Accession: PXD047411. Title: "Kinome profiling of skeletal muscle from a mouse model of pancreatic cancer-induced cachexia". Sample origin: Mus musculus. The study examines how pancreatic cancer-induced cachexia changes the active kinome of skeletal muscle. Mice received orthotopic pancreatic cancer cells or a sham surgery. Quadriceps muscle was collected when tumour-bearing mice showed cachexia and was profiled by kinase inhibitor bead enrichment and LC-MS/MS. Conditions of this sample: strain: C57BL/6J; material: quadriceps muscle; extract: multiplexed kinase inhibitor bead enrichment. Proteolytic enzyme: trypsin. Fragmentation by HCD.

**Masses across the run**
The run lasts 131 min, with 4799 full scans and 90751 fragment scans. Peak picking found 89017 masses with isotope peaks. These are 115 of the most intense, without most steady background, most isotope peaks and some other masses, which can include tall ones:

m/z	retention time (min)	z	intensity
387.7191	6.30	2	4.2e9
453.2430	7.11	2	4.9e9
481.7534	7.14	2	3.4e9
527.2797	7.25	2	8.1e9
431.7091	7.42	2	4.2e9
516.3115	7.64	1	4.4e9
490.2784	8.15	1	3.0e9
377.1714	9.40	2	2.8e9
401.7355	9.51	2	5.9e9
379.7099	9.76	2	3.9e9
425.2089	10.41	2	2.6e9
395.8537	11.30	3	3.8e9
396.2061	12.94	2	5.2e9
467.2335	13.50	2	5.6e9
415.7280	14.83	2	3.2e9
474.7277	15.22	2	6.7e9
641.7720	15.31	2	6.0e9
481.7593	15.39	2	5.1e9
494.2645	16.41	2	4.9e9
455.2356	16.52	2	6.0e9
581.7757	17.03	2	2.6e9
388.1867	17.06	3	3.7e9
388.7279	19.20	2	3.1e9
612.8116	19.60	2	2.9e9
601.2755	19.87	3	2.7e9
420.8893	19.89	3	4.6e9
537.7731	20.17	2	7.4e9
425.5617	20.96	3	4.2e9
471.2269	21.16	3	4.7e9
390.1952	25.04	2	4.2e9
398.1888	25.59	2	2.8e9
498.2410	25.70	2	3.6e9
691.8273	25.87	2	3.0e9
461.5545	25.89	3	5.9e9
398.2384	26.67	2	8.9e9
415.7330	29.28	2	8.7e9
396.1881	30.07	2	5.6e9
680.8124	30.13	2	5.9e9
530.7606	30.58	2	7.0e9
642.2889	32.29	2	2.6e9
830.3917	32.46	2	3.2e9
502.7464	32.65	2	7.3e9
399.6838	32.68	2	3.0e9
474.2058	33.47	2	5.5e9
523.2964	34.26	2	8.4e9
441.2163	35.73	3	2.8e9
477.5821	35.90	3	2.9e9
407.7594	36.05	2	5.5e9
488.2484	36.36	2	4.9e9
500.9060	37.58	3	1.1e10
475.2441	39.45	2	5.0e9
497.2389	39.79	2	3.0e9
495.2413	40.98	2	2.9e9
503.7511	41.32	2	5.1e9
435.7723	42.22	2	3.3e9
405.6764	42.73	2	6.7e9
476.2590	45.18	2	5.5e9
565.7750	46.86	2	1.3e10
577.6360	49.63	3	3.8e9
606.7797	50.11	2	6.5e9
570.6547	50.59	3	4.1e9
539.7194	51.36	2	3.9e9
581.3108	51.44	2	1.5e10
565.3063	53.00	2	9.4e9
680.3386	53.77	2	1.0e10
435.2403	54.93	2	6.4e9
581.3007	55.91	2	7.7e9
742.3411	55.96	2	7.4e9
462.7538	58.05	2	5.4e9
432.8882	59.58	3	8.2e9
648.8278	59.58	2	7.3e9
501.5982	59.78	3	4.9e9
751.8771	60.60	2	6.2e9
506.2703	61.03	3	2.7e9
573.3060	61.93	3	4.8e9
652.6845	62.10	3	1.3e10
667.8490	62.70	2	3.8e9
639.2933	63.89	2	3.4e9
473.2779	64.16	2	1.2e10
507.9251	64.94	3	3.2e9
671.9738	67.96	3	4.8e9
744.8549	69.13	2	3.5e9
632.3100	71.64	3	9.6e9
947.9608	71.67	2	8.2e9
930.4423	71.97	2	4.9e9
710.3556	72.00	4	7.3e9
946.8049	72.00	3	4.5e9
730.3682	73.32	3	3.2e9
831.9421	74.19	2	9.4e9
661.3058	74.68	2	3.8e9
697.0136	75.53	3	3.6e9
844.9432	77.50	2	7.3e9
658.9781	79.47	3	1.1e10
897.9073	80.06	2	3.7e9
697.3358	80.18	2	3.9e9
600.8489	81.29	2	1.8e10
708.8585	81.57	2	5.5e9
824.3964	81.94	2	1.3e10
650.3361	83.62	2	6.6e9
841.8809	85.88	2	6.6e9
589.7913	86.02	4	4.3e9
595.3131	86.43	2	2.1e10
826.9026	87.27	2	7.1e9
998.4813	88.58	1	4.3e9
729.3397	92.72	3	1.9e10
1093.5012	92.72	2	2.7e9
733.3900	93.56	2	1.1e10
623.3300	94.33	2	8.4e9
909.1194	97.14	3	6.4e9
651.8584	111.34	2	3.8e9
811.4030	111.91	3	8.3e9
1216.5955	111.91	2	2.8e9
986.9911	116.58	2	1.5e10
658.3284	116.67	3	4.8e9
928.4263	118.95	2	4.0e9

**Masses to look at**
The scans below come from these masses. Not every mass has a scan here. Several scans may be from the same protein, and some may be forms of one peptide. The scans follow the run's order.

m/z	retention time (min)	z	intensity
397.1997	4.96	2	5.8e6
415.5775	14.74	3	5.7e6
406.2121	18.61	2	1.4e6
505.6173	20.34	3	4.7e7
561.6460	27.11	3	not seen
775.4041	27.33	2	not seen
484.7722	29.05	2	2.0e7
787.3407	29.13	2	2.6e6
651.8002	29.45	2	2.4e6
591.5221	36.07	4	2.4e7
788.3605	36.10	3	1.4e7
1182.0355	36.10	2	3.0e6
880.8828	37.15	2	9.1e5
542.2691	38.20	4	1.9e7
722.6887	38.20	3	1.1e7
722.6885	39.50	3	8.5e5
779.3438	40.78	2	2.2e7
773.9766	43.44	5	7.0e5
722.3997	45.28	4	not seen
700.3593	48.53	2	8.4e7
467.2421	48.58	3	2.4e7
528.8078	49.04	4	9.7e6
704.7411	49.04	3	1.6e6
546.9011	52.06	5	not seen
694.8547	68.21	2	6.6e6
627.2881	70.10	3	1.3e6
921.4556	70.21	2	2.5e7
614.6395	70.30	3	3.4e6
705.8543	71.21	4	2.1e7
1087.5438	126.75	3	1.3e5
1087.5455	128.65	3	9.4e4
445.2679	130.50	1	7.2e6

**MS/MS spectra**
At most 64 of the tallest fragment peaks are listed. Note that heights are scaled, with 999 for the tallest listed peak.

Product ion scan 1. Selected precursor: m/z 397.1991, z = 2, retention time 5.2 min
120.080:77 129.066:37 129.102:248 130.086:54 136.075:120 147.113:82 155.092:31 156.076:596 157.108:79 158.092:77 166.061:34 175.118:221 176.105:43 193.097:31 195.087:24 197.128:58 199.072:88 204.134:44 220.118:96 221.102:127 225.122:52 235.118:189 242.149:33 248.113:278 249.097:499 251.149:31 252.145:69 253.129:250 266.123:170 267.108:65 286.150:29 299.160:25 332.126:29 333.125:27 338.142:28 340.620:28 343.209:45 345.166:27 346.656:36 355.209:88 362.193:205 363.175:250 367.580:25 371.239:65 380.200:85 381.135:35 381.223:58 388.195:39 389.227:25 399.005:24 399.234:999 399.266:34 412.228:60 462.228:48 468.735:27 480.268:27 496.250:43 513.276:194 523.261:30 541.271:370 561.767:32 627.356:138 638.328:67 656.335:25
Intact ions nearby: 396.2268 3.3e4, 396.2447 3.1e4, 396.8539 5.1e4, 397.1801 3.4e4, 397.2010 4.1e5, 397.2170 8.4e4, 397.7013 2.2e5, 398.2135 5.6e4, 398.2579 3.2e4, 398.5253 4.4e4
Possible peptides: {"RPASEPH": 0.80}
Protein: Titin (Ttn, A2ASS6), if the peptide is right
Peaks accounted for: [(156.08, "y1"), (235.12, "y2-18"), (253.13, "y2"), (388.20, "parent-18(2+)"), (412.23, "b4"), (513.28, "a5"), (523.26, "b5-18"), (541.27, "b5"), (638.33, "b6")]

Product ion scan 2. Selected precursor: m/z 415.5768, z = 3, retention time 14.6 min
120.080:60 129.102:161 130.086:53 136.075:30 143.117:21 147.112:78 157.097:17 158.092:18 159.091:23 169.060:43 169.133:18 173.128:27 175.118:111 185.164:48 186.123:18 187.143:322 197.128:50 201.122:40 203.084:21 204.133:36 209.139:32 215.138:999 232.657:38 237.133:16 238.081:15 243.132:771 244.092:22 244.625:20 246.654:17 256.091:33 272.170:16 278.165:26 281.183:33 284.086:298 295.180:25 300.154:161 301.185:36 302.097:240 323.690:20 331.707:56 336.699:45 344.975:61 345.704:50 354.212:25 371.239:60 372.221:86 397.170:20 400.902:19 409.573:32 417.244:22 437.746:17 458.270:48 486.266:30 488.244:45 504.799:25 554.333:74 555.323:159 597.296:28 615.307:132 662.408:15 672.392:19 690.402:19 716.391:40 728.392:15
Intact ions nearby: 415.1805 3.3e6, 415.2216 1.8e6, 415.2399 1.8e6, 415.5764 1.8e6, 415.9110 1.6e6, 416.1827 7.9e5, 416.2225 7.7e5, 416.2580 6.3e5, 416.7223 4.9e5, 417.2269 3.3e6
Possible peptides: {"HVR[Dimethyl]APTPSPVR": 0.85}
Protein: Titin (Ttn, A2ASS6)
Peaks accounted for: [(158.09, "y1-17"), (175.12, "y1"), (186.12, "y3(2+)"), (209.14, "a2"), (237.13, "b2"), (246.65, "b4(2+)"), (278.17, "y5(2+)"), (295.18, "b5(2+)"), (336.70, "b6-18(2+)"), (345.70, "b6(2+)"), (354.21, "y3-17"), (371.24, "y3"), (409.57, "parent-18(3+)"), (437.75, "b8(2+)"), (458.27, "y4"), (504.80, "y9(2+)"), (554.33, "y10(2+)"), (555.32, "y5"), (662.41, "a6"), (672.39, "b6-18"), (690.40, "b6")]

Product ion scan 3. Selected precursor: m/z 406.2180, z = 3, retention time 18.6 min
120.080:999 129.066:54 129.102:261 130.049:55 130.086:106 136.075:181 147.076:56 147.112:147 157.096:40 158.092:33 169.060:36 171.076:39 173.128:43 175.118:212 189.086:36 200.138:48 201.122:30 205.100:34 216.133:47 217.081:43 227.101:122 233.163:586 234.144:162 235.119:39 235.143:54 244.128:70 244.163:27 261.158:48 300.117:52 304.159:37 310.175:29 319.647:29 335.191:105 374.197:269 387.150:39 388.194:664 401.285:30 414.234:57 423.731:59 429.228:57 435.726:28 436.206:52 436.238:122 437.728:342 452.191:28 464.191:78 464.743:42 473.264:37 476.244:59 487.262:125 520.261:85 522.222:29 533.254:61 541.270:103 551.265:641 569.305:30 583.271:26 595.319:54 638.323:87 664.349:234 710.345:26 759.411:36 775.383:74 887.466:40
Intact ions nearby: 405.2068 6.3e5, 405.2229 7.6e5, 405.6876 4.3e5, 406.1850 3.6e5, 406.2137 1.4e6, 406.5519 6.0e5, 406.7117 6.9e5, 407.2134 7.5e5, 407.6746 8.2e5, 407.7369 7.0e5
Possible peptides: {"RPASEPHVVPQ": 0.99}
Protein: Titin (Ttn, A2ASS6)
Peaks accounted for: [(129.07, "y1-18"), (130.05, "y1-17"), (147.08, "y1"), (227.10, "y2-17"), (244.13, "y2"), (388.19, "b7(2+)"), (437.73, "b8(2+)"), (487.26, "b9(2+)"), (541.27, "b5"), (638.32, "b6"), (775.38, "b7")]

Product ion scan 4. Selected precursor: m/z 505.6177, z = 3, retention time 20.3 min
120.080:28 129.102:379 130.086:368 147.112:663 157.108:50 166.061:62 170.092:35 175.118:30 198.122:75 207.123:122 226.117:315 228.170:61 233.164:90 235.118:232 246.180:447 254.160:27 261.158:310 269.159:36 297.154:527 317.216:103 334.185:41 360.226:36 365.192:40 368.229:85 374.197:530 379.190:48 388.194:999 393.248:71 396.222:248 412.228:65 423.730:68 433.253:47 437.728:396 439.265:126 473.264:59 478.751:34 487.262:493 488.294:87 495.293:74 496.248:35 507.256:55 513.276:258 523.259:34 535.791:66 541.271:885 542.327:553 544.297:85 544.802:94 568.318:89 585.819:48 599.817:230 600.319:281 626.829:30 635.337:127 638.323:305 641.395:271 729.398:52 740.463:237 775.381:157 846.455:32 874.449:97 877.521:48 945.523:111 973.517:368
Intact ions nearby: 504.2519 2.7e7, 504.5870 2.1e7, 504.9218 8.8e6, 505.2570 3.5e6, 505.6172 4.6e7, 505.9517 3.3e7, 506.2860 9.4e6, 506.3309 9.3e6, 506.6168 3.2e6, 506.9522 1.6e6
Compared with scan 3, this peptide measures about 298.20 Da heavier. Recurring here: scan 3's b5, b6, b7, b7(2+), b8(2+) and b9(2+). Moved by the same mass: that scan's y2 to 542.33 (y5 here).
Possible peptides: {"RPASEPHVVPQAVK": 0.99}
Protein: Titin (Ttn, A2ASS6)
Peaks accounted for: [(129.10, "y1-18"), (130.09, "y1-17"), (147.11, "y1"), (198.12, "internal PQ-28"), (207.12, "internal PH-28"), (226.12, "internal PQ"), (228.17, "y2-18"), (235.12, "internal PH"), (246.18, "y2"), (254.16, "b2"), (297.15, "internal PQA"), (317.22, "y3"), (334.19, "internal PHV"), (379.19, "b7-18(2+)"), (388.19, "b7(2+)"), (396.22, "internal VPQA"), (412.23, "b4"), (433.25, "internal PHVV"), (437.73, "b8(2+)"), (439.27, "y8(2+)"), (478.75, "b9-17(2+)"), (487.26, "b9(2+)"), (513.28, "a5"), (523.26, "b5-18"), (535.79, "b10(2+)"), (541.27, "b5"), (542.33, "y5"), (599.82, "b11(2+)"), (600.32, "b11(2+)+i"), (635.34, "b12(2+)"), (638.32, "b6"), (641.40, "y6"), (740.46, "y7"), (775.38, "b7"), (846.46, "a8"), (874.45, "b8"), (877.52, "y8"), (945.52, "a9"), (973.52, "b9")]

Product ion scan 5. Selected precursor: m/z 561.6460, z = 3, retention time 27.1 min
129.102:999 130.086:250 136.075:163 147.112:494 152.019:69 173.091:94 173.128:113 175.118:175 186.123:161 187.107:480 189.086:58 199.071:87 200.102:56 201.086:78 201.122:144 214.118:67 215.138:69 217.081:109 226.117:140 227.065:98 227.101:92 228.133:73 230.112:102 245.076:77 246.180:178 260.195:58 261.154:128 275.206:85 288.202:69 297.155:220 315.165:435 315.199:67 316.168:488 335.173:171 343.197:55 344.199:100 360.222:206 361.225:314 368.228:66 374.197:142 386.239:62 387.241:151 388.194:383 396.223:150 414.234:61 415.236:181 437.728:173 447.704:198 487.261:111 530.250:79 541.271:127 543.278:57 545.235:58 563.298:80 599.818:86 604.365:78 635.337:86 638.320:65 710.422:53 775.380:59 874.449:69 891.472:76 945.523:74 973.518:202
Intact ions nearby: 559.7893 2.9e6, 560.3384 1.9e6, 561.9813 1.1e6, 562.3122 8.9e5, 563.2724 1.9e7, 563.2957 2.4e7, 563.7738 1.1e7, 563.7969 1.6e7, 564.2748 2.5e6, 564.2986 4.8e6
Compared with scan 4, the neutral mass is about 168.08 Da heavier. Recurring here: scan 4's b7, b7(2+), b8, b8(2+), b9, b9(2+), b11(2+) and b12(2+). Shifted by that mass: that scan's y1 to 315.20 (y3 here), y5 to 710.42 (y7 here).
Possible peptides: {"RPASEPHVVPQAVKPA": 0.99}
Protein: Titin (Ttn, A2ASS6)
Peaks accounted for: [(187.11, "y2"), (297.16, "internal PQA"), (315.20, "y3"), (388.19, "b7(2+)"), (396.22, "internal VPQA"), (437.73, "b8(2+)"), (487.26, "b9(2+)"), (541.27, "b5"), (599.82, "b11(2+)"), (635.34, "b12(2+)"), (638.32, "b6"), (710.42, "y7"), (775.38, "b7"), (874.45, "b8"), (945.52, "a9"), (973.52, "b9")]

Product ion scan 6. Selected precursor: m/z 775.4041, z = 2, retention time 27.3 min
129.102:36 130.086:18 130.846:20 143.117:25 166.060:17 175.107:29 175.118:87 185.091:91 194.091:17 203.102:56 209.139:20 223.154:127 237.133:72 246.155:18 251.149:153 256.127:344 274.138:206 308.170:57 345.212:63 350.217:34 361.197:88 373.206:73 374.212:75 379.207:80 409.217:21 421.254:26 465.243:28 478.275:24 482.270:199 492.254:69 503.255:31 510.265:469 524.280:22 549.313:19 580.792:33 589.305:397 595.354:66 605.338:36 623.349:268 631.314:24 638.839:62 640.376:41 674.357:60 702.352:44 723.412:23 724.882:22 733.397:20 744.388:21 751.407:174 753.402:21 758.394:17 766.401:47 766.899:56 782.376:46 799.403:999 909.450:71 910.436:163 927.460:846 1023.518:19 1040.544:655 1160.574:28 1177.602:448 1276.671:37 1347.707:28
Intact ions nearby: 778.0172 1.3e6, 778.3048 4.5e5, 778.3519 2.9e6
Possible peptides: {"TTAVHIQPAQEQAR": 0.99}
Protein: Titin (Ttn, A2ASS6)
Peaks accounted for: [(175.11, "a2"), (175.12, "y1"), (185.09, "b2-18"), (203.10, "b2"), (209.14, "internal VH-28"), (223.15, "internal HI-28"), (237.13, "internal VH"), (246.16, "y2"), (251.15, "internal HI"), (256.13, "b3-18"), (274.14, "b3"), (308.17, "internal AVH"), (345.21, "a4"), (350.22, "internal VHI"), (373.21, "b4"), (374.21, "y3"), (379.21, "internal HIQ"), (409.22, "internal TAVH"), (421.25, "internal AVHI"), (478.28, "internal VHIQ"), (482.27, "a5"), (492.25, "b5-18"), (503.26, "y4"), (510.27, "b5"), (524.28, "b10(2+)"), (580.79, "y10-17(2+)"), (589.31, "y10(2+)"), (595.35, "a6"), (605.34, "b6-18"), (623.35, "b6"), (631.31, "y5"), (638.84, "y11(2+)"), (674.36, "y12(2+)"), (702.35, "y6"), (723.41, "a7"), (724.88, "y13(2+)"), (733.40, "b7-18"), (751.41, "b7"), (766.40, "parent-18(2+)"), (766.90, "parent-18(2+)+i"), (782.38, "y7-17"), (799.40, "y7"), (909.45, "y8-18"), (910.44, "y8-17"), (927.46, "y8"), (1023.52, "y9-17"), (1040.54, "y9"), (1160.57, "y10-17"), (1177.60, "y10"), (1276.67, "y11"), (1347.71, "y12")]

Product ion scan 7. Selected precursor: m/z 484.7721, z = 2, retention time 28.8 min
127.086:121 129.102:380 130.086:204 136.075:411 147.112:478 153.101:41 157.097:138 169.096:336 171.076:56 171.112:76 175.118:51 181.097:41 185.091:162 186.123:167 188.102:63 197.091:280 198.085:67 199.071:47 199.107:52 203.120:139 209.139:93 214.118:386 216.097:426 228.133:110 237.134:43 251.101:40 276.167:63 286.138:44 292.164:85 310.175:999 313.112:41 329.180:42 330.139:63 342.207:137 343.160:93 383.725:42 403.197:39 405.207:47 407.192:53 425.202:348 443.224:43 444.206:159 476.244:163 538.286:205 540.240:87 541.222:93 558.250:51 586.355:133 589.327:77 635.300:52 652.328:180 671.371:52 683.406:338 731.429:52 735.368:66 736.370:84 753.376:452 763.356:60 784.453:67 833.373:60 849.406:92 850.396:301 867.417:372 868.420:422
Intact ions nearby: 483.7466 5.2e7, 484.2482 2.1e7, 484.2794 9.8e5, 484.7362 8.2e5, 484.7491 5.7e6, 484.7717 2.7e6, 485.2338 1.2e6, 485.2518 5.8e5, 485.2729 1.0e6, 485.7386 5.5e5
Possible peptides: {"SPTPPSIAAK": 0.90}
Protein: Titin (Ttn, A2ASS6)
Peaks accounted for: [(129.10, "y1-18"), (130.09, "y1-17"), (147.11, "y1"), (157.10, "a2"), (185.09, "b2"), (286.14, "b3"), (342.21, "y7(2+)"), (383.73, "y8-18(2+)"), (586.36, "y6"), (683.41, "y7"), (784.45, "y8")]

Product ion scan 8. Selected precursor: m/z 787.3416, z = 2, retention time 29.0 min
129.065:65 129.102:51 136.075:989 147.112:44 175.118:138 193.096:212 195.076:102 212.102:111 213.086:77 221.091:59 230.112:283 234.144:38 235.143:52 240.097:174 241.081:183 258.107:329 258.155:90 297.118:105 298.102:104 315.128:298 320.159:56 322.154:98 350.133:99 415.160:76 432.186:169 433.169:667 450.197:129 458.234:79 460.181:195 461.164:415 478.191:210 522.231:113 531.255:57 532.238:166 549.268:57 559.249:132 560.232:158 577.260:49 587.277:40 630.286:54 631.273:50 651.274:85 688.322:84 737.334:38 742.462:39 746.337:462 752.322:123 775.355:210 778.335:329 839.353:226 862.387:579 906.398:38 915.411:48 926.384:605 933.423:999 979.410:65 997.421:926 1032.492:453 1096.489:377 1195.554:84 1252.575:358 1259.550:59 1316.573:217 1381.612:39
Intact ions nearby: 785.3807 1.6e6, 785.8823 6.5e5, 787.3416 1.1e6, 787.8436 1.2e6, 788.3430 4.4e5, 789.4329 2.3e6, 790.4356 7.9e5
Possible peptides: {"QEGYVASSTEAEM[Oxidation]R": 0.99}
Protein: Titin (Ttn, A2ASS6)
Peaks accounted for: [(136.08, "Imm-Y"), (175.12, "y1"), (193.10, "internal GY-28"), (221.09, "internal GY"), (230.11, "a2"), (240.10, "b2-18"), (241.08, "b2-17"), (258.11, "b2"), (258.16, "y2-64"), (297.12, "b3-18"), (298.10, "b3-17"), (315.13, "b3"), (320.16, "internal GYV"), (322.15, "y2"), (350.13, "internal EGY"), (450.20, "a4"), (458.23, "y4-64"), (460.18, "b4-18"), (461.16, "b4-17"), (478.19, "b4"), (522.23, "y4"), (549.27, "a5"), (559.25, "b5-18"), (560.23, "b5-17"), (577.26, "b5"), (587.28, "y5-64"), (630.29, "y11(2+)"), (631.27, "b6-17"), (651.27, "y5"), (688.32, "y6-64"), (752.32, "y6"), (775.36, "y7-64"), (778.34, "parent-18(2+)"), (839.35, "y7"), (862.39, "y8-64"), (926.38, "y8"), (933.42, "y9-64"), (979.41, "y9-18"), (997.42, "y9"), (1032.49, "y10-64"), (1096.49, "y10"), (1195.55, "y11-64"), (1252.58, "y12-64"), (1259.55, "y11"), (1316.57, "y12"), (1381.61, "y13-64")]

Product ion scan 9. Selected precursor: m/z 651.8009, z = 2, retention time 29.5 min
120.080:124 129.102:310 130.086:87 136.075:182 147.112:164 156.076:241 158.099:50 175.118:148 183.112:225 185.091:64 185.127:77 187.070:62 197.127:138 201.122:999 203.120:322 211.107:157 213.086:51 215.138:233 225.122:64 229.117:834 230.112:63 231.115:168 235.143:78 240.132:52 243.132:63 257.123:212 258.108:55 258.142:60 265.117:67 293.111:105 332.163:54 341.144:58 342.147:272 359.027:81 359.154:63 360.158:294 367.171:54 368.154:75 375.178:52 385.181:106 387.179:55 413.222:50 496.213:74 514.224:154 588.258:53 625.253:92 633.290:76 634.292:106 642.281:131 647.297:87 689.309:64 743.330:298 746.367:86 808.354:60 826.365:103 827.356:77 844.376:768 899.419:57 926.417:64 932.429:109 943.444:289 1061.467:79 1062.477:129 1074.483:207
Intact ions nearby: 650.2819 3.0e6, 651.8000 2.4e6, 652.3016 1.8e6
Possible peptides: {"EVMVTTQEQTH": 0.99}
Protein: Titin (Ttn, A2ASS6)
Peaks accounted for: [(156.08, "y1"), (201.12, "a2"), (203.12, "internal VM-28"), (211.11, "b2-18"), (229.12, "b2"), (230.11, "internal TQ"), (231.12, "internal VM"), (257.12, "y2"), (258.11, "internal QE"), (332.16, "a3"), (341.14, "internal TQE-18"), (342.15, "b3-18"), (359.15, "internal TQE"), (360.16, "b3"), (367.17, "y3-18"), (368.15, "y3-17"), (385.18, "y3"), (496.21, "y4-18"), (514.22, "y4"), (625.25, "y5-17"), (642.28, "y5"), (743.33, "y6"), (826.37, "y7-18"), (827.36, "y7-17"), (844.38, "y7"), (926.42, "y8-17"), (943.44, "y8"), (1074.48, "y9")]

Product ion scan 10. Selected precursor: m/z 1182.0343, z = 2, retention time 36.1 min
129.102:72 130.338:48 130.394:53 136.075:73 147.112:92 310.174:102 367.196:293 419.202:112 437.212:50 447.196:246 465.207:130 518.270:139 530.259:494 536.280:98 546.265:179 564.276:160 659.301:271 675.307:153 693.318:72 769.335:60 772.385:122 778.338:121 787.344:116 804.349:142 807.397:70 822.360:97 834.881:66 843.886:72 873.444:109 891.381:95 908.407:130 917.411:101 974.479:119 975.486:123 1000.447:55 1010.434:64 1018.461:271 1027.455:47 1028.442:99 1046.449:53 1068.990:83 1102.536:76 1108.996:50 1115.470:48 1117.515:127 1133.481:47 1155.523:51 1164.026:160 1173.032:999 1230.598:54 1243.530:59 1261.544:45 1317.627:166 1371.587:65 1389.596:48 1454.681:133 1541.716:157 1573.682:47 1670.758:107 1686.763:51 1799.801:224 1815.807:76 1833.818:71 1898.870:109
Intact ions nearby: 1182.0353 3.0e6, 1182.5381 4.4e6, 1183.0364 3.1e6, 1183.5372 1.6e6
Possible peptides: {"EPTHVEESHSQQTTLEYGYK": 0.99}
Protein: Titin (Ttn, A2ASS6)
Peaks accounted for: [(129.10, "y1-18"), (136.08, "Imm-Y"), (147.11, "y1"), (310.17, "y2"), (367.20, "y3"), (437.21, "a4"), (447.20, "b4-18"), (465.21, "b4"), (530.26, "y4"), (536.28, "a5"), (546.27, "b5-18"), (564.28, "b5"), (659.30, "y5"), (675.31, "b6-18"), (693.32, "b6"), (772.39, "y6"), (787.34, "b14-18(2+)"), (804.35, "b7-18"), (822.36, "b7"), (843.89, "b15-18(2+)"), (891.38, "b8-18"), (908.41, "b16-18(2+)"), (917.41, "b16(2+)"), (974.48, "y8"), (975.49, "y8+i"), (1018.46, "y17(2+)"), (1027.46, "b18(2+)"), (1028.44, "b9-18"), (1046.45, "b9"), (1068.99, "y18(2+)"), (1102.54, "y9"), (1115.47, "b10-18"), (1117.52, "y19(2+)"), (1133.48, "b10"), (1173.03, "parent-18(2+)"), (1230.60, "y10"), (1243.53, "b11-18"), (1261.54, "b11"), (1317.63, "y11"), (1371.59, "b12-18"), (1389.60, "b12"), (1454.68, "y12"), (1541.72, "y13"), (1573.68, "b14-18"), (1670.76, "y14"), (1686.76, "b15-18"), (1799.80, "y15"), (1815.81, "b16-18"), (1833.82, "b16"), (1898.87, "y16")]

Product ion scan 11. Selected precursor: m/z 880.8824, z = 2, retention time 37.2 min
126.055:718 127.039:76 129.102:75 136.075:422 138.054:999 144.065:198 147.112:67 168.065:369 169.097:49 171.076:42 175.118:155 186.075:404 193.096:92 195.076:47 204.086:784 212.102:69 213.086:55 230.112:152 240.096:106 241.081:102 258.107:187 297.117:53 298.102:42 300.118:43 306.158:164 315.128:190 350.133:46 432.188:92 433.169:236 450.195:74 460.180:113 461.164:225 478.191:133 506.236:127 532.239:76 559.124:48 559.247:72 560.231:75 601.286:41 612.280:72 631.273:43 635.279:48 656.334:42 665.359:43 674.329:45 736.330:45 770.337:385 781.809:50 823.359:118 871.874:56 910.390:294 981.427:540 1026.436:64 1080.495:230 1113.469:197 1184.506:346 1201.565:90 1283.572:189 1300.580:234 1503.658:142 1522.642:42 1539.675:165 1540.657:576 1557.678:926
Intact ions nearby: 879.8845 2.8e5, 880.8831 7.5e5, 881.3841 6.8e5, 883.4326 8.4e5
Possible peptides: {"QEGYVASSTEAEMR plus O-linked sugar of composition HexNAc1 (+203.079 Da), site not determined": 0.90}
Protein: Titin (Ttn, A2ASS6)
Peaks accounted for: [(136.08, "Imm-Y"), (138.05, "HexNAc fragment oxonium"), (144.07, "HexNAc fragment oxonium"), (168.07, "HexNAc-2H2O oxonium"), (175.12, "y1"), (186.08, "HexNAc-H2O oxonium"), (204.09, "HexNAc oxonium"), (230.11, "a2"), (240.10, "b2-18"), (241.08, "b2-17"), (258.11, "b2"), (297.12, "b3-18"), (298.10, "b3-17"), (306.16, "y2"), (315.13, "b3"), (350.13, "internal EGY"), (450.20, "a4"), (460.18, "b4-18"), (461.16, "b4-17"), (478.19, "b4"), (506.24, "y4"), (532.24, "y10-17(2+)"), (559.25, "b5-18"), (560.23, "b5-17"), (631.27, "b6-17"), (635.28, "y5"), (736.33, "y6"), (823.36, "y7"), (910.39, "y8"), (981.43, "y9"), (1080.50, "y10"), (1300.58, "y12"), (1557.68, "Y0")]

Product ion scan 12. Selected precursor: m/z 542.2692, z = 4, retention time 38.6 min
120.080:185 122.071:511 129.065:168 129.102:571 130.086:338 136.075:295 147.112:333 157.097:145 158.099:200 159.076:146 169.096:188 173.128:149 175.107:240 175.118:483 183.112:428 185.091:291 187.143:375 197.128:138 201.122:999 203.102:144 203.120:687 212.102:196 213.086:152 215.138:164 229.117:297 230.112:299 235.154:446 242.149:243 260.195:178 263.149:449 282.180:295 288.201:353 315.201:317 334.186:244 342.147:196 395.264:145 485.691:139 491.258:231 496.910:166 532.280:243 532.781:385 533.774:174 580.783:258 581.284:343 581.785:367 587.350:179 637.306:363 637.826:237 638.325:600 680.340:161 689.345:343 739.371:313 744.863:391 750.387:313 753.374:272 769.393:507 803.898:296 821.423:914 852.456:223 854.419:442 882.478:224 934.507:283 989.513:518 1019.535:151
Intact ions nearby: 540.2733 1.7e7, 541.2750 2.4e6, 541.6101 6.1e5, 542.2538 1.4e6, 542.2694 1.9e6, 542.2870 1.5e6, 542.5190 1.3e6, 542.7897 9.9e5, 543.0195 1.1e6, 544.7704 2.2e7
Possible peptides: {"EVMVTTQEQTHISHEQIR": 0.99}
Protein: Titin (Ttn, A2ASS6)
Peaks accounted for: [(175.12, "y1"), (201.12, "a2"), (229.12, "b2"), (288.20, "y2"), (342.15, "b3-18"), (680.34, "y11-18(2+)"), (689.35, "y11(2+)"), (744.86, "y12-17(2+)"), (753.37, "y12(2+)"), (769.39, "y6"), (803.90, "y13(2+)"), (854.42, "y14(2+)"), (882.48, "y7"), (1019.54, "y8")]

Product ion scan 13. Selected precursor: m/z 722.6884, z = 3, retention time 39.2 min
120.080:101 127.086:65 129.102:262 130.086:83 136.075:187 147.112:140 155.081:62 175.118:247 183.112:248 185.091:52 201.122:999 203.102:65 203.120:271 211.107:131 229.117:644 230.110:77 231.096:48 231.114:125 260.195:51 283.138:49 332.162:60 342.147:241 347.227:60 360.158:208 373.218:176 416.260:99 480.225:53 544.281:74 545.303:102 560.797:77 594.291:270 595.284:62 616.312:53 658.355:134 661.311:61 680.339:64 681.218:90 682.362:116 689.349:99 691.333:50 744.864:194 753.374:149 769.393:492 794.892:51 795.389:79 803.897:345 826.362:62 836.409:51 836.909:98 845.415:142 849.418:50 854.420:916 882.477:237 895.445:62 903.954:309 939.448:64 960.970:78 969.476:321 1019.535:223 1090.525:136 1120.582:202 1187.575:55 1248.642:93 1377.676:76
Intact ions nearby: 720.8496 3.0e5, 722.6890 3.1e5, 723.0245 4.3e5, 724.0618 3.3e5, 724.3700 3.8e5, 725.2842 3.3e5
Same neutral mass as scan 12, at another charge. The peaks in common include that scan's y1, y6, y7, y8, y11(2+), y12(2+), y13(2+) and y14(2+).
Possible peptides: {"EVMVTTQEQTHISHEQIR": 0.99}
Protein: Titin (Ttn, A2ASS6)
Peaks accounted for: [(175.12, "y1"), (185.09, "internal TT-18"), (201.12, "a2"), (203.10, "internal TT"), (203.12, "internal VM-28"), (211.11, "b2-18"), (229.12, "b2"), (231.11, "internal VM"), (332.16, "a3"), (342.15, "b3-18"), (360.16, "b3"), (416.26, "y3"), (545.30, "y4"), (560.80, "y9(2+)"), (616.31, "y10-17(2+)"), (680.34, "y11-18(2+)"), (682.36, "y5"), (689.35, "y11(2+)"), (744.86, "y12-17(2+)"), (753.37, "y12(2+)"), (769.39, "y6"), (794.89, "y13-18(2+)"), (795.39, "y13-17(2+)"), (803.90, "y13(2+)"), (845.42, "y14-18(2+)"), (854.42, "y14(2+)"), (882.48, "y7"), (895.45, "y15-17(2+)"), (903.95, "y15(2+)"), (960.97, "y16-17(2+)"), (969.48, "y16(2+)"), (1019.54, "y8"), (1120.58, "y9"), (1248.64, "y10"), (1377.68, "y11")]

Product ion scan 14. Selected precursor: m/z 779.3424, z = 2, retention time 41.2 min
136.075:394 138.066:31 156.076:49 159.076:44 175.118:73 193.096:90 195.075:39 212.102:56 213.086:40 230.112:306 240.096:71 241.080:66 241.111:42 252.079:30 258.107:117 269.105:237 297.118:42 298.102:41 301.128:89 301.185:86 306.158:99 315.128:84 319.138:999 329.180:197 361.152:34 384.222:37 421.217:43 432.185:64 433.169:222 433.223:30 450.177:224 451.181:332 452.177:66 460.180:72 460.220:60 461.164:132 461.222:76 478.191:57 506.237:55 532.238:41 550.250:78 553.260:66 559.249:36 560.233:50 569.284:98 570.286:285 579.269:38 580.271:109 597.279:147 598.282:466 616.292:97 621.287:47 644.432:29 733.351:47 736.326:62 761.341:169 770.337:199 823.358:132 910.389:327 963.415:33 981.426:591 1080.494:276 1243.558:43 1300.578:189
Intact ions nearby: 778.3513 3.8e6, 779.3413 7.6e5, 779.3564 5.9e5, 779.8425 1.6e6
Compared with scan 8, the neutral mass is about 16.00 Da lighter. The peaks in common include scan 8's b2, b3, b4 and y1. Shifted by that mass: scan 8's y2 to 306.16, y4 to 506.24, y6 to 736.33, y7 to 823.36, y8 to 910.39.
Possible peptides: {"QEGYVASSTEAEMR": 0.99}
Protein: Titin (Ttn, A2ASS6)
Peaks accounted for: [(136.08, "Imm-Y"), (159.08, "internal AS"), (175.12, "y1"), (230.11, "a2"), (240.10, "b2-18"), (241.08, "b2-17"), (258.11, "b2"), (297.12, "b3-18"), (298.10, "b3-17"), (306.16, "y2"), (315.13, "b3"), (460.18, "b4-18"), (461.16, "b4-17"), (478.19, "b4"), (506.24, "y4"), (532.24, "y10-17(2+)"), (559.25, "b5-18"), (560.23, "b5-17"), (736.33, "y6"), (770.34, "parent-18(2+)"), (823.36, "y7"), (910.39, "y8"), (963.42, "y9-18"), (981.43, "y9"), (1080.49, "y10"), (1243.56, "y11"), (1300.58, "y12")]

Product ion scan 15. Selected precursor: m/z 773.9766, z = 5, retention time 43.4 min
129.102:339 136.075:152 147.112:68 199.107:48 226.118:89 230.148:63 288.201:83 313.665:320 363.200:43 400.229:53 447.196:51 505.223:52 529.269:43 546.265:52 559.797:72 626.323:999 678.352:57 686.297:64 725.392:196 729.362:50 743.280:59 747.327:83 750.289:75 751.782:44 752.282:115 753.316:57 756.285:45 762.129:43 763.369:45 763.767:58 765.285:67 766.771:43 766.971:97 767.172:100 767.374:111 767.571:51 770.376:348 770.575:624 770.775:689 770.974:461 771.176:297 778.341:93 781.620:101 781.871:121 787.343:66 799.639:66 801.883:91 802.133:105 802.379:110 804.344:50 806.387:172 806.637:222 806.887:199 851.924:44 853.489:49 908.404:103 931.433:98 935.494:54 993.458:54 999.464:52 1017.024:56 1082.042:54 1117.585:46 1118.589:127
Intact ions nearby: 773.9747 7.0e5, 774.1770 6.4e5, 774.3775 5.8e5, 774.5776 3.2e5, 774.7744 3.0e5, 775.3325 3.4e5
Possible peptides: {"EPTHVEESHSQQTTLEYGYKEHISTTKVPEQPR": 0.60}
Protein: Titin (Ttn, A2ASS6), if the peptide is right
Peaks accounted for: [(136.08, "Imm-Y"), (199.11, "a2"), (226.12, "internal QP"), (230.15, "internal TK"), (313.67, "y5(2+)"), (363.20, "y6(2+)"), (400.23, "y3"), (447.20, "b4-18"), (529.27, "y4"), (546.27, "b5-18"), (626.32, "y5"), (678.35, "y17(3+)"), (686.30, "b12-18(2+)"), (725.39, "y6"), (770.38, "parent-18(5+)"), (770.58, "parent-17(5+)"), (770.78, "parent-17(5+)+i"), (770.97, "parent-17(5+)+2i"), (771.18, "parent-17(5+)+3i"), (787.34, "b14-18(2+)"), (804.34, "b7-18"), (853.49, "y7"), (908.40, "b16-18(2+)"), (935.49, "y16(2+)"), (1017.02, "y17(2+)")]

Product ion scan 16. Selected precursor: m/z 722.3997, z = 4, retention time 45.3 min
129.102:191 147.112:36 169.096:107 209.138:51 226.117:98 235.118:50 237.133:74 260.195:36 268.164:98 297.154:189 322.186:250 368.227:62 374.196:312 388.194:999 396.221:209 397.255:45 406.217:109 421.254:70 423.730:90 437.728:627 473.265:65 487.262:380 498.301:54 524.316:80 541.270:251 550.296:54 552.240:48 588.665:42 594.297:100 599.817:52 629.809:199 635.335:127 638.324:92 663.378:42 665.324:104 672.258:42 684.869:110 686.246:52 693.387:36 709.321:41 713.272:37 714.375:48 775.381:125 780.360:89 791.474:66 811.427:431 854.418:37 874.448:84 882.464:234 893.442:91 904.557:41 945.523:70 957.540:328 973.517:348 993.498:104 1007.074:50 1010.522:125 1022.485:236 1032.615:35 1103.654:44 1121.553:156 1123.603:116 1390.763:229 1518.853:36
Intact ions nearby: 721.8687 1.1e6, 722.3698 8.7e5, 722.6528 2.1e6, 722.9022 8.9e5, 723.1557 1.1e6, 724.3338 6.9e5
Relative to scan 5, this peptide measures about 1203.65 Da heavier. Recurring here: that scan's b7, b7(2+), b8, b8(2+), b9, b9(2+), b11(2+) and b12(2+). Moved by the same mass: scan 5's y2 to 1390.76 (y13 here), y3 to 1518.85 (y14 here).
Possible peptides: {"RPASEPHVVPQAVKPAVIQAPSETHIK": 0.99}
Protein: Titin (Ttn, A2ASS6)
Peaks accounted for: [(129.10, "y1-18"), (147.11, "y1"), (169.10, "internal PA"), (226.12, "internal PQ"), (235.12, "internal PH"), (237.13, "b2-17"), (260.20, "y2"), (268.16, "internal PAV"), (297.15, "internal PQA"), (388.19, "b7(2+)"), (396.22, "internal VPQA"), (397.26, "y3"), (406.22, "y7(2+)"), (437.73, "b8(2+)"), (487.26, "b9(2+)"), (498.30, "y4"), (524.32, "internal PQAVK"), (541.27, "b5"), (552.24, "internal PSETH"), (588.67, "b17(3+)"), (599.82, "b11(2+)"), (635.34, "b12(2+)"), (638.32, "b6"), (665.32, "internal PSETHI"), (684.87, "b13(2+)"), (714.38, "y6"), (775.38, "b7"), (811.43, "y7"), (874.45, "b8"), (882.46, "y8"), (945.52, "a9"), (957.54, "y18(2+)"), (973.52, "b9"), (993.50, "y9-17"), (1007.07, "y19(2+)"), (1010.52, "y9"), (1123.60, "y10"), (1390.76, "y13"), (1518.85, "y14")]

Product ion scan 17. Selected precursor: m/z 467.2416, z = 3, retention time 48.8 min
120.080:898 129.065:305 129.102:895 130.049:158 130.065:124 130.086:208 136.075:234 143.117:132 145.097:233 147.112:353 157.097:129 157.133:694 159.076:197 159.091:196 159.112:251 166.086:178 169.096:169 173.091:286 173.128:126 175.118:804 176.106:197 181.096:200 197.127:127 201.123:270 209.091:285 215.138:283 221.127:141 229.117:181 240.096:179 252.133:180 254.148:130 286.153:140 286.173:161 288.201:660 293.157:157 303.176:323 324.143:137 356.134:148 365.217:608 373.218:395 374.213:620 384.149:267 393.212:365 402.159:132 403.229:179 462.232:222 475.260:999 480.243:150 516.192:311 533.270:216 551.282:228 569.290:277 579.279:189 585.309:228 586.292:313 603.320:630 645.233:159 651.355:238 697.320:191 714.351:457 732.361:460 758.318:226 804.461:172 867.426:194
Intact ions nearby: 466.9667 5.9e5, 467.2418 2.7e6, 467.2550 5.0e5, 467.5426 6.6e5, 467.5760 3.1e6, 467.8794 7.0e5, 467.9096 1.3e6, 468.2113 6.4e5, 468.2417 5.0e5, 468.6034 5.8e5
Possible peptides: {"EPAISAVEQTAQR": 0.99}
Protein: Titin (Ttn, A2ASS6)
Peaks accounted for: [(175.12, "y1"), (209.09, "b2-18"), (286.15, "y2-17"), (293.16, "y5-18(2+)"), (303.18, "y2"), (374.21, "y3"), (393.21, "b4-18"), (475.26, "y4"), (480.24, "b5-18"), (551.28, "b6-18"), (569.29, "b6"), (585.31, "y5-18"), (586.29, "y5-17"), (603.32, "y5"), (714.35, "y6-18"), (732.36, "y6")]

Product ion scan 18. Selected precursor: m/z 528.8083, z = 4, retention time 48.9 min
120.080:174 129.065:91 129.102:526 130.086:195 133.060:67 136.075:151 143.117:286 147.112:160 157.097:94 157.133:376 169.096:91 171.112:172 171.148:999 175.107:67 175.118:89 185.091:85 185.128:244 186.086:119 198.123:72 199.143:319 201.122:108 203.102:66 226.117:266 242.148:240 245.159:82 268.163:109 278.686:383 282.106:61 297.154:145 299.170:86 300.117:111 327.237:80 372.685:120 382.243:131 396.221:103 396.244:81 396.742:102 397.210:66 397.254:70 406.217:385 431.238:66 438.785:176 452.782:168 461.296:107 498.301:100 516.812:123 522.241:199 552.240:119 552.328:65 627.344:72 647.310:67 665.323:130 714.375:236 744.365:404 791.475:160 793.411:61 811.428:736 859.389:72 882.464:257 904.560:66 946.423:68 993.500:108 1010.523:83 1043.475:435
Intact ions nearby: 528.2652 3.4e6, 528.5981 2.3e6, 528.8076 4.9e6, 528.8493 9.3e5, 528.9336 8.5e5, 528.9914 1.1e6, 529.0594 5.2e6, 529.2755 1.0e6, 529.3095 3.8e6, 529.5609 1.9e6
Against scan 16, the neutral mass is about 774.37 Da lighter. Recurring here: that scan's y1, y3, y4, y6, y7, y7(2+), y8 and y9.
Possible peptides: {"VVPQAVKPAVIQAPSETHIK": 0.90}
Protein: Titin (Ttn, A2ASS6)
Peaks accounted for: [(129.10, "y1-18"), (130.09, "y1-17"), (147.11, "y1"), (171.15, "a2"), (199.14, "b2"), (268.16, "internal PAV"), (297.15, "internal PQA"), (299.17, "internal QAV"), (396.22, "internal VPQA"), (397.21, "y7-18(2+)"), (397.25, "y3"), (406.22, "y7(2+)"), (498.30, "y4"), (552.24, "internal PSETH"), (627.34, "y5"), (665.32, "internal PSETHI"), (714.38, "y6"), (793.41, "y7-18"), (811.43, "y7"), (882.46, "y8"), (993.50, "y9-17"), (1010.52, "y9")]

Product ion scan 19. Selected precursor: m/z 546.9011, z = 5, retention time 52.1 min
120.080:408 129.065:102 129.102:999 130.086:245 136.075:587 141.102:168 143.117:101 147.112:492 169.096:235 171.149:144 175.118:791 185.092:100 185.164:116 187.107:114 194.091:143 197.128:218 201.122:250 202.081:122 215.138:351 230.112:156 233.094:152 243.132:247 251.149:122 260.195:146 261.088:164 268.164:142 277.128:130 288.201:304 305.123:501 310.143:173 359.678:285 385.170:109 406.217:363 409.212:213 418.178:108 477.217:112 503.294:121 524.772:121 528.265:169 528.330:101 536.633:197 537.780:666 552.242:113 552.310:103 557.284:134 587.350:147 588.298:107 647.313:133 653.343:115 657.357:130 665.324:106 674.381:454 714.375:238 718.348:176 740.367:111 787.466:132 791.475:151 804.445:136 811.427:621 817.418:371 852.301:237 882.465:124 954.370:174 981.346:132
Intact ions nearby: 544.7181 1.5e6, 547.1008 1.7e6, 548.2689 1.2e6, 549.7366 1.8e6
Compared with scan 16, the neutral mass is about 156.10 Da lighter. The peaks in common include that scan's y1, y2, y6, y7, y7(2+) and y8. Moved by the same mass, divided by the ion's charge: scan 16's b5 to 385.17 (b4 here), b7(2+) to 310.14 (b6(2+) here), b8 to 718.35 (b7 here), b8(2+) to 359.68 (b7(2+) here), b9 to 817.42 (b8 here).
Possible peptides: {"PASEPHVVPQAVKPAVIQAPSETHIK": 0.90}
Protein: Titin (Ttn, A2ASS6)
Peaks accounted for: [(129.10, "y1-18"), (130.09, "y1-17"), (141.10, "a2"), (147.11, "y1"), (169.10, "b2"), (260.20, "y2"), (268.16, "internal PAV"), (310.14, "b6(2+)"), (359.68, "b7(2+)"), (385.17, "b4"), (406.22, "y7(2+)"), (409.21, "b8(2+)"), (536.63, "b16(3+)"), (552.24, "internal PSETH"), (557.28, "b11(2+)"), (665.32, "internal PSETHI"), (714.38, "y6"), (718.35, "b7"), (804.45, "b16(2+)"), (811.43, "y7"), (817.42, "b8"), (882.47, "y8")]

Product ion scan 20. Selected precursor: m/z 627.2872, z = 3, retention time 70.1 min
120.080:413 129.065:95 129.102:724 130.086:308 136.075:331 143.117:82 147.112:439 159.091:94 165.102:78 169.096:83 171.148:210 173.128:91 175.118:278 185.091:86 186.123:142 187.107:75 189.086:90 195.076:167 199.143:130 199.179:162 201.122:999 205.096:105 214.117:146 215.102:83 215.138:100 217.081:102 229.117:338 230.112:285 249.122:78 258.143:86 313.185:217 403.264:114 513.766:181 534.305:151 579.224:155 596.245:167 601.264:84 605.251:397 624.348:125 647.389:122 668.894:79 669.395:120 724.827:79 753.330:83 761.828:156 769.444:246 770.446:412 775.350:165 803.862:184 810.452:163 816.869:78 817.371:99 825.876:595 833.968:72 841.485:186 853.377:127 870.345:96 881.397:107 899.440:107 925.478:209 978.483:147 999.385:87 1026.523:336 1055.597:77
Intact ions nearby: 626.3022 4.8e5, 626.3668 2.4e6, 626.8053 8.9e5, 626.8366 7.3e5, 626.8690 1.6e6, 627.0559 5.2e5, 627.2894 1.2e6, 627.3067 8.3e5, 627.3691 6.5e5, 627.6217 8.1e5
Possible peptides: {"TQTTTMATGPEVPPPWK and a calcium ion in place of two protons (+37.947 Da), position not fixed by the fragments": 0.40}
Protein: Titin (Ttn, A2ASS6), if the peptide is right
Peaks accounted for: [(129.10, "y1-18"), (130.09, "y1-17"), (147.11, "y1"), (159.09, "Imm-W"), (230.11, "b2"), (624.35, "y5"), (724.83, "y13(2+)"), (775.35, "y14(2+)"), (816.87, "y15-18(2+)"), (817.37, "y15-18(2+)+i"), (825.88, "y15(2+)"), (881.40, "y16-17(2+)")]

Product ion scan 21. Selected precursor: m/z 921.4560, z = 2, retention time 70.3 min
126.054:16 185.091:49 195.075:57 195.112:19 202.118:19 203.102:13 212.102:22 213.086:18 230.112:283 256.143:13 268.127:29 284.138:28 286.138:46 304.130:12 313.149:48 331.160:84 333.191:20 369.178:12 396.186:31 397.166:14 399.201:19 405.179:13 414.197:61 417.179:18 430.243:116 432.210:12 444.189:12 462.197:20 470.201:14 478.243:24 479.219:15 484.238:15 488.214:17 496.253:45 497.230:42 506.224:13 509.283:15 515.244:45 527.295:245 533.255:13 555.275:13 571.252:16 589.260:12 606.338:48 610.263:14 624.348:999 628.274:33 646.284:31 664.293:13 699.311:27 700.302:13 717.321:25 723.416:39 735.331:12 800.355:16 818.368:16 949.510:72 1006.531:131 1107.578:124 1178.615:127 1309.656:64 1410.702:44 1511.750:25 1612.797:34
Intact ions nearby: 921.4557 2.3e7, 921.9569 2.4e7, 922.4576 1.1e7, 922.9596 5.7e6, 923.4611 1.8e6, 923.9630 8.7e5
Possible peptides: {"TQTTTMATGPEVPPPWK": 0.99}
Protein: Titin (Ttn, A2ASS6)
Peaks accounted for: [(185.09, "internal TT-18"), (195.11, "internal PP"), (202.12, "a2"), (203.10, "internal TT"), (212.10, "b2-18"), (213.09, "b2-17"), (230.11, "b2"), (256.14, "internal PW-28"), (284.14, "internal PW"), (304.13, "internal TMA"), (313.15, "b3-18"), (331.16, "b3"), (333.19, "y2"), (405.18, "internal TTMA"), (414.20, "b4-18"), (430.24, "y3"), (432.21, "b4"), (478.24, "internal PPPW"), (509.28, "y4-18"), (515.24, "b5-18"), (527.30, "y4"), (533.26, "b5"), (624.35, "y5"), (646.28, "b6-18"), (664.29, "b6"), (717.32, "b7-18"), (723.42, "y6"), (735.33, "b7"), (818.37, "b8-18"), (949.51, "y8"), (1006.53, "y9"), (1107.58, "y10"), (1178.62, "y11"), (1309.66, "y12"), (1410.70, "y13"), (1511.75, "y14"), (1612.80, "y15")]

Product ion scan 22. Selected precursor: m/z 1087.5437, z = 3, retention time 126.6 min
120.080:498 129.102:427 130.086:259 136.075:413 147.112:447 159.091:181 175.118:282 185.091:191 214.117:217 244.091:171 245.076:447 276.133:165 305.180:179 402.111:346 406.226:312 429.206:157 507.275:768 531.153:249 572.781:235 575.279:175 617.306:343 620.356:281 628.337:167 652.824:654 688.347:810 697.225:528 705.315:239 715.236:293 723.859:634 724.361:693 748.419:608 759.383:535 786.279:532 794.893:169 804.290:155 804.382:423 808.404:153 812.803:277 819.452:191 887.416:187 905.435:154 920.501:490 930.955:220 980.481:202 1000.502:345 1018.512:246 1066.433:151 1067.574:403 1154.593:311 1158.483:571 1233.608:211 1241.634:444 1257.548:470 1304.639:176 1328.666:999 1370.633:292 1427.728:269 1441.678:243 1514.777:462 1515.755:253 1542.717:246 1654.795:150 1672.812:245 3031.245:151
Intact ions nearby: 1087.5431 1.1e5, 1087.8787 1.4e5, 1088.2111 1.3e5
Possible peptides: {"YGVQEQVTISGAAAAAASASVSSSFTAGAITTGTK": 0.99}
Protein: Titin (Ttn, A2ASS6)
Peaks accounted for: [(120.08, "Imm-F"), (129.10, "y1-18"), (130.09, "y1-17"), (136.08, "Imm-Y"), (147.11, "y1"), (214.12, "internal AAA"), (305.18, "y3"), (406.23, "y4"), (507.28, "y5"), (620.36, "y6"), (705.32, "b6"), (748.42, "y8"), (804.38, "b7"), (819.45, "y9"), (887.42, "b8-18"), (905.44, "b8"), (920.50, "y10"), (1000.50, "b9-18"), (1018.51, "b9"), (1067.57, "y11"), (1154.59, "y12"), (1233.61, "b12"), (1241.63, "y13"), (1304.64, "b13"), (1328.67, "y14"), (1427.73, "y15"), (1514.78, "y16"), (1654.80, "y18-18"), (1672.81, "y18")]

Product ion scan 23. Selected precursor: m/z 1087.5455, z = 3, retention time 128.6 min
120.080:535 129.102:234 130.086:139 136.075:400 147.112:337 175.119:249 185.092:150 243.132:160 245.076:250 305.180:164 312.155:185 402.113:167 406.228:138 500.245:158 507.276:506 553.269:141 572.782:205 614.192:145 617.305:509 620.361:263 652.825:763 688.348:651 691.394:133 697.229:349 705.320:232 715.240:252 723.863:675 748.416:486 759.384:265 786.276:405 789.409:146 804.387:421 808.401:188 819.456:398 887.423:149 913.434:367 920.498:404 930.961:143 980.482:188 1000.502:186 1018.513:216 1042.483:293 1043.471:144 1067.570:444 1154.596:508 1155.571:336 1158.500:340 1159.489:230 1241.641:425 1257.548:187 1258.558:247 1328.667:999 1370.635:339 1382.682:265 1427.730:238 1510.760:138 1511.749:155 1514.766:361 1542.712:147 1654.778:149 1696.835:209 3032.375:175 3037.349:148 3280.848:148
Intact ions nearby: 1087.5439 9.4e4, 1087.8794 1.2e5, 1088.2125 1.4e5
The same precursor as scan 22, but 2 min later. The peaks in common include that scan's y9, y10, y11, y12, y13, y14, y15 and y16.
Possible peptides: {"YGVQEQVTISGAAAAAASASVSSSFTAGAITTGTK": 0.99}
Protein: Titin (Ttn, A2ASS6)
Peaks accounted for: [(120.08, "Imm-F"), (129.10, "y1-18"), (130.09, "y1-17"), (136.08, "Imm-Y"), (147.11, "y1"), (305.18, "y3"), (406.23, "y4"), (507.28, "y5"), (620.36, "y6"), (691.39, "y7"), (705.32, "b6"), (748.42, "y8"), (804.39, "b7"), (819.46, "y9"), (887.42, "b8-18"), (920.50, "y10"), (1000.50, "b9-18"), (1018.51, "b9"), (1067.57, "y11"), (1154.60, "y12"), (1241.64, "y13"), (1328.67, "y14"), (1427.73, "y15"), (1511.75, "y33-18(2+)"), (1514.77, "y16")]
Apparently also in the isolation window: ETVFSVQNLIEGLEYEFR (2+), giving y1 175.12, y7 913.43, y8 1042.48, y9 1155.57, y11 1382.68

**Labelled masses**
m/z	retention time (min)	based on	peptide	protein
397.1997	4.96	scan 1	RPASEPH (uncertain)	Ttn, if the peptide is right
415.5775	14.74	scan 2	HVR[Dimethyl]APTPSPVR	Ttn
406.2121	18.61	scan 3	RPASEPHVVPQ	Ttn
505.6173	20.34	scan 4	RPASEPHVVPQAVK	Ttn
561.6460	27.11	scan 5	RPASEPHVVPQAVKPA	Ttn
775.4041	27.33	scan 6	TTAVHIQPAQEQAR	Ttn
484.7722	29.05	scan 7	SPTPPSIAAK	Ttn
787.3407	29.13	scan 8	QEGYVASSTEAEM[Oxidation]R	Ttn
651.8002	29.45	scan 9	EVMVTTQEQTH	Ttn
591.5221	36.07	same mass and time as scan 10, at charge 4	EPTHVEESHSQQTTLEYGYK	Ttn
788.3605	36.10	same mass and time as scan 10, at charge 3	EPTHVEESHSQQTTLEYGYK	Ttn
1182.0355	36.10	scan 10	EPTHVEESHSQQTTLEYGYK	Ttn
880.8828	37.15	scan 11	QEGYVASSTEAEMR with O-linked sugar of composition HexNAc1 (+203.079 Da) (unlocalised)	Ttn
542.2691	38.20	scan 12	EVMVTTQEQTHISHEQIR	Ttn
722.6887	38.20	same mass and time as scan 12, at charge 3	EVMVTTQEQTHISHEQIR	Ttn
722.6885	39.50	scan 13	EVMVTTQEQTHISHEQIR	Ttn
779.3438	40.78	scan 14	QEGYVASSTEAEMR	Ttn
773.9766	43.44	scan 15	EPTHVEESHSQQTTLEYGYKEHISTTKVPEQPR (uncertain)	Ttn, if the peptide is right
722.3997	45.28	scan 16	RPASEPHVVPQAVKPAVIQAPSETHIK	Ttn
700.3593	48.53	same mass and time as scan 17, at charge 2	EPAISAVEQTAQR	Ttn
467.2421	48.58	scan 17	EPAISAVEQTAQR	Ttn
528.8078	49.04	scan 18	VVPQAVKPAVIQAPSETHIK	Ttn
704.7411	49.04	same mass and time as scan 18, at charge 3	VVPQAVKPAVIQAPSETHIK	Ttn
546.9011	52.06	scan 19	PASEPHVVPQAVKPAVIQAPSETHIK	Ttn
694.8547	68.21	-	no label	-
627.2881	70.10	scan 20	TQTTTMATGPEVPPPWK plus a calcium ion in place of two protons (+37.947 Da), site not determined (only a guess)	Ttn, if the peptide is right
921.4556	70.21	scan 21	TQTTTMATGPEVPPPWK	Ttn
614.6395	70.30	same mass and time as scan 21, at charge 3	TQTTTMATGPEVPPPWK	Ttn
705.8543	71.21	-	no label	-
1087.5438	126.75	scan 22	YGVQEQVTISGAAAAAASASVSSSFTAGAITTGTK	Ttn
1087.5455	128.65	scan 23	YGVQEQVTISGAAAAAASASVSSSFTAGAITTGTK	Ttn
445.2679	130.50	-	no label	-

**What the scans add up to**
- Scans 2, 3, 4, 5, 6, 7, 8, 9, 10, 11, 12, 13, 14, 16, 17, 18, 19, 21, 22 and 23: 16 peptides of Titin (Ttn, A2ASS6). These scans cover residues 264-273, 294-304, 329-359, 379-413, 439-451, 454-467, 496-513, 720-739 and 753-779 of its 35213 residues. Scans 1, 15 and 20 may belong here too.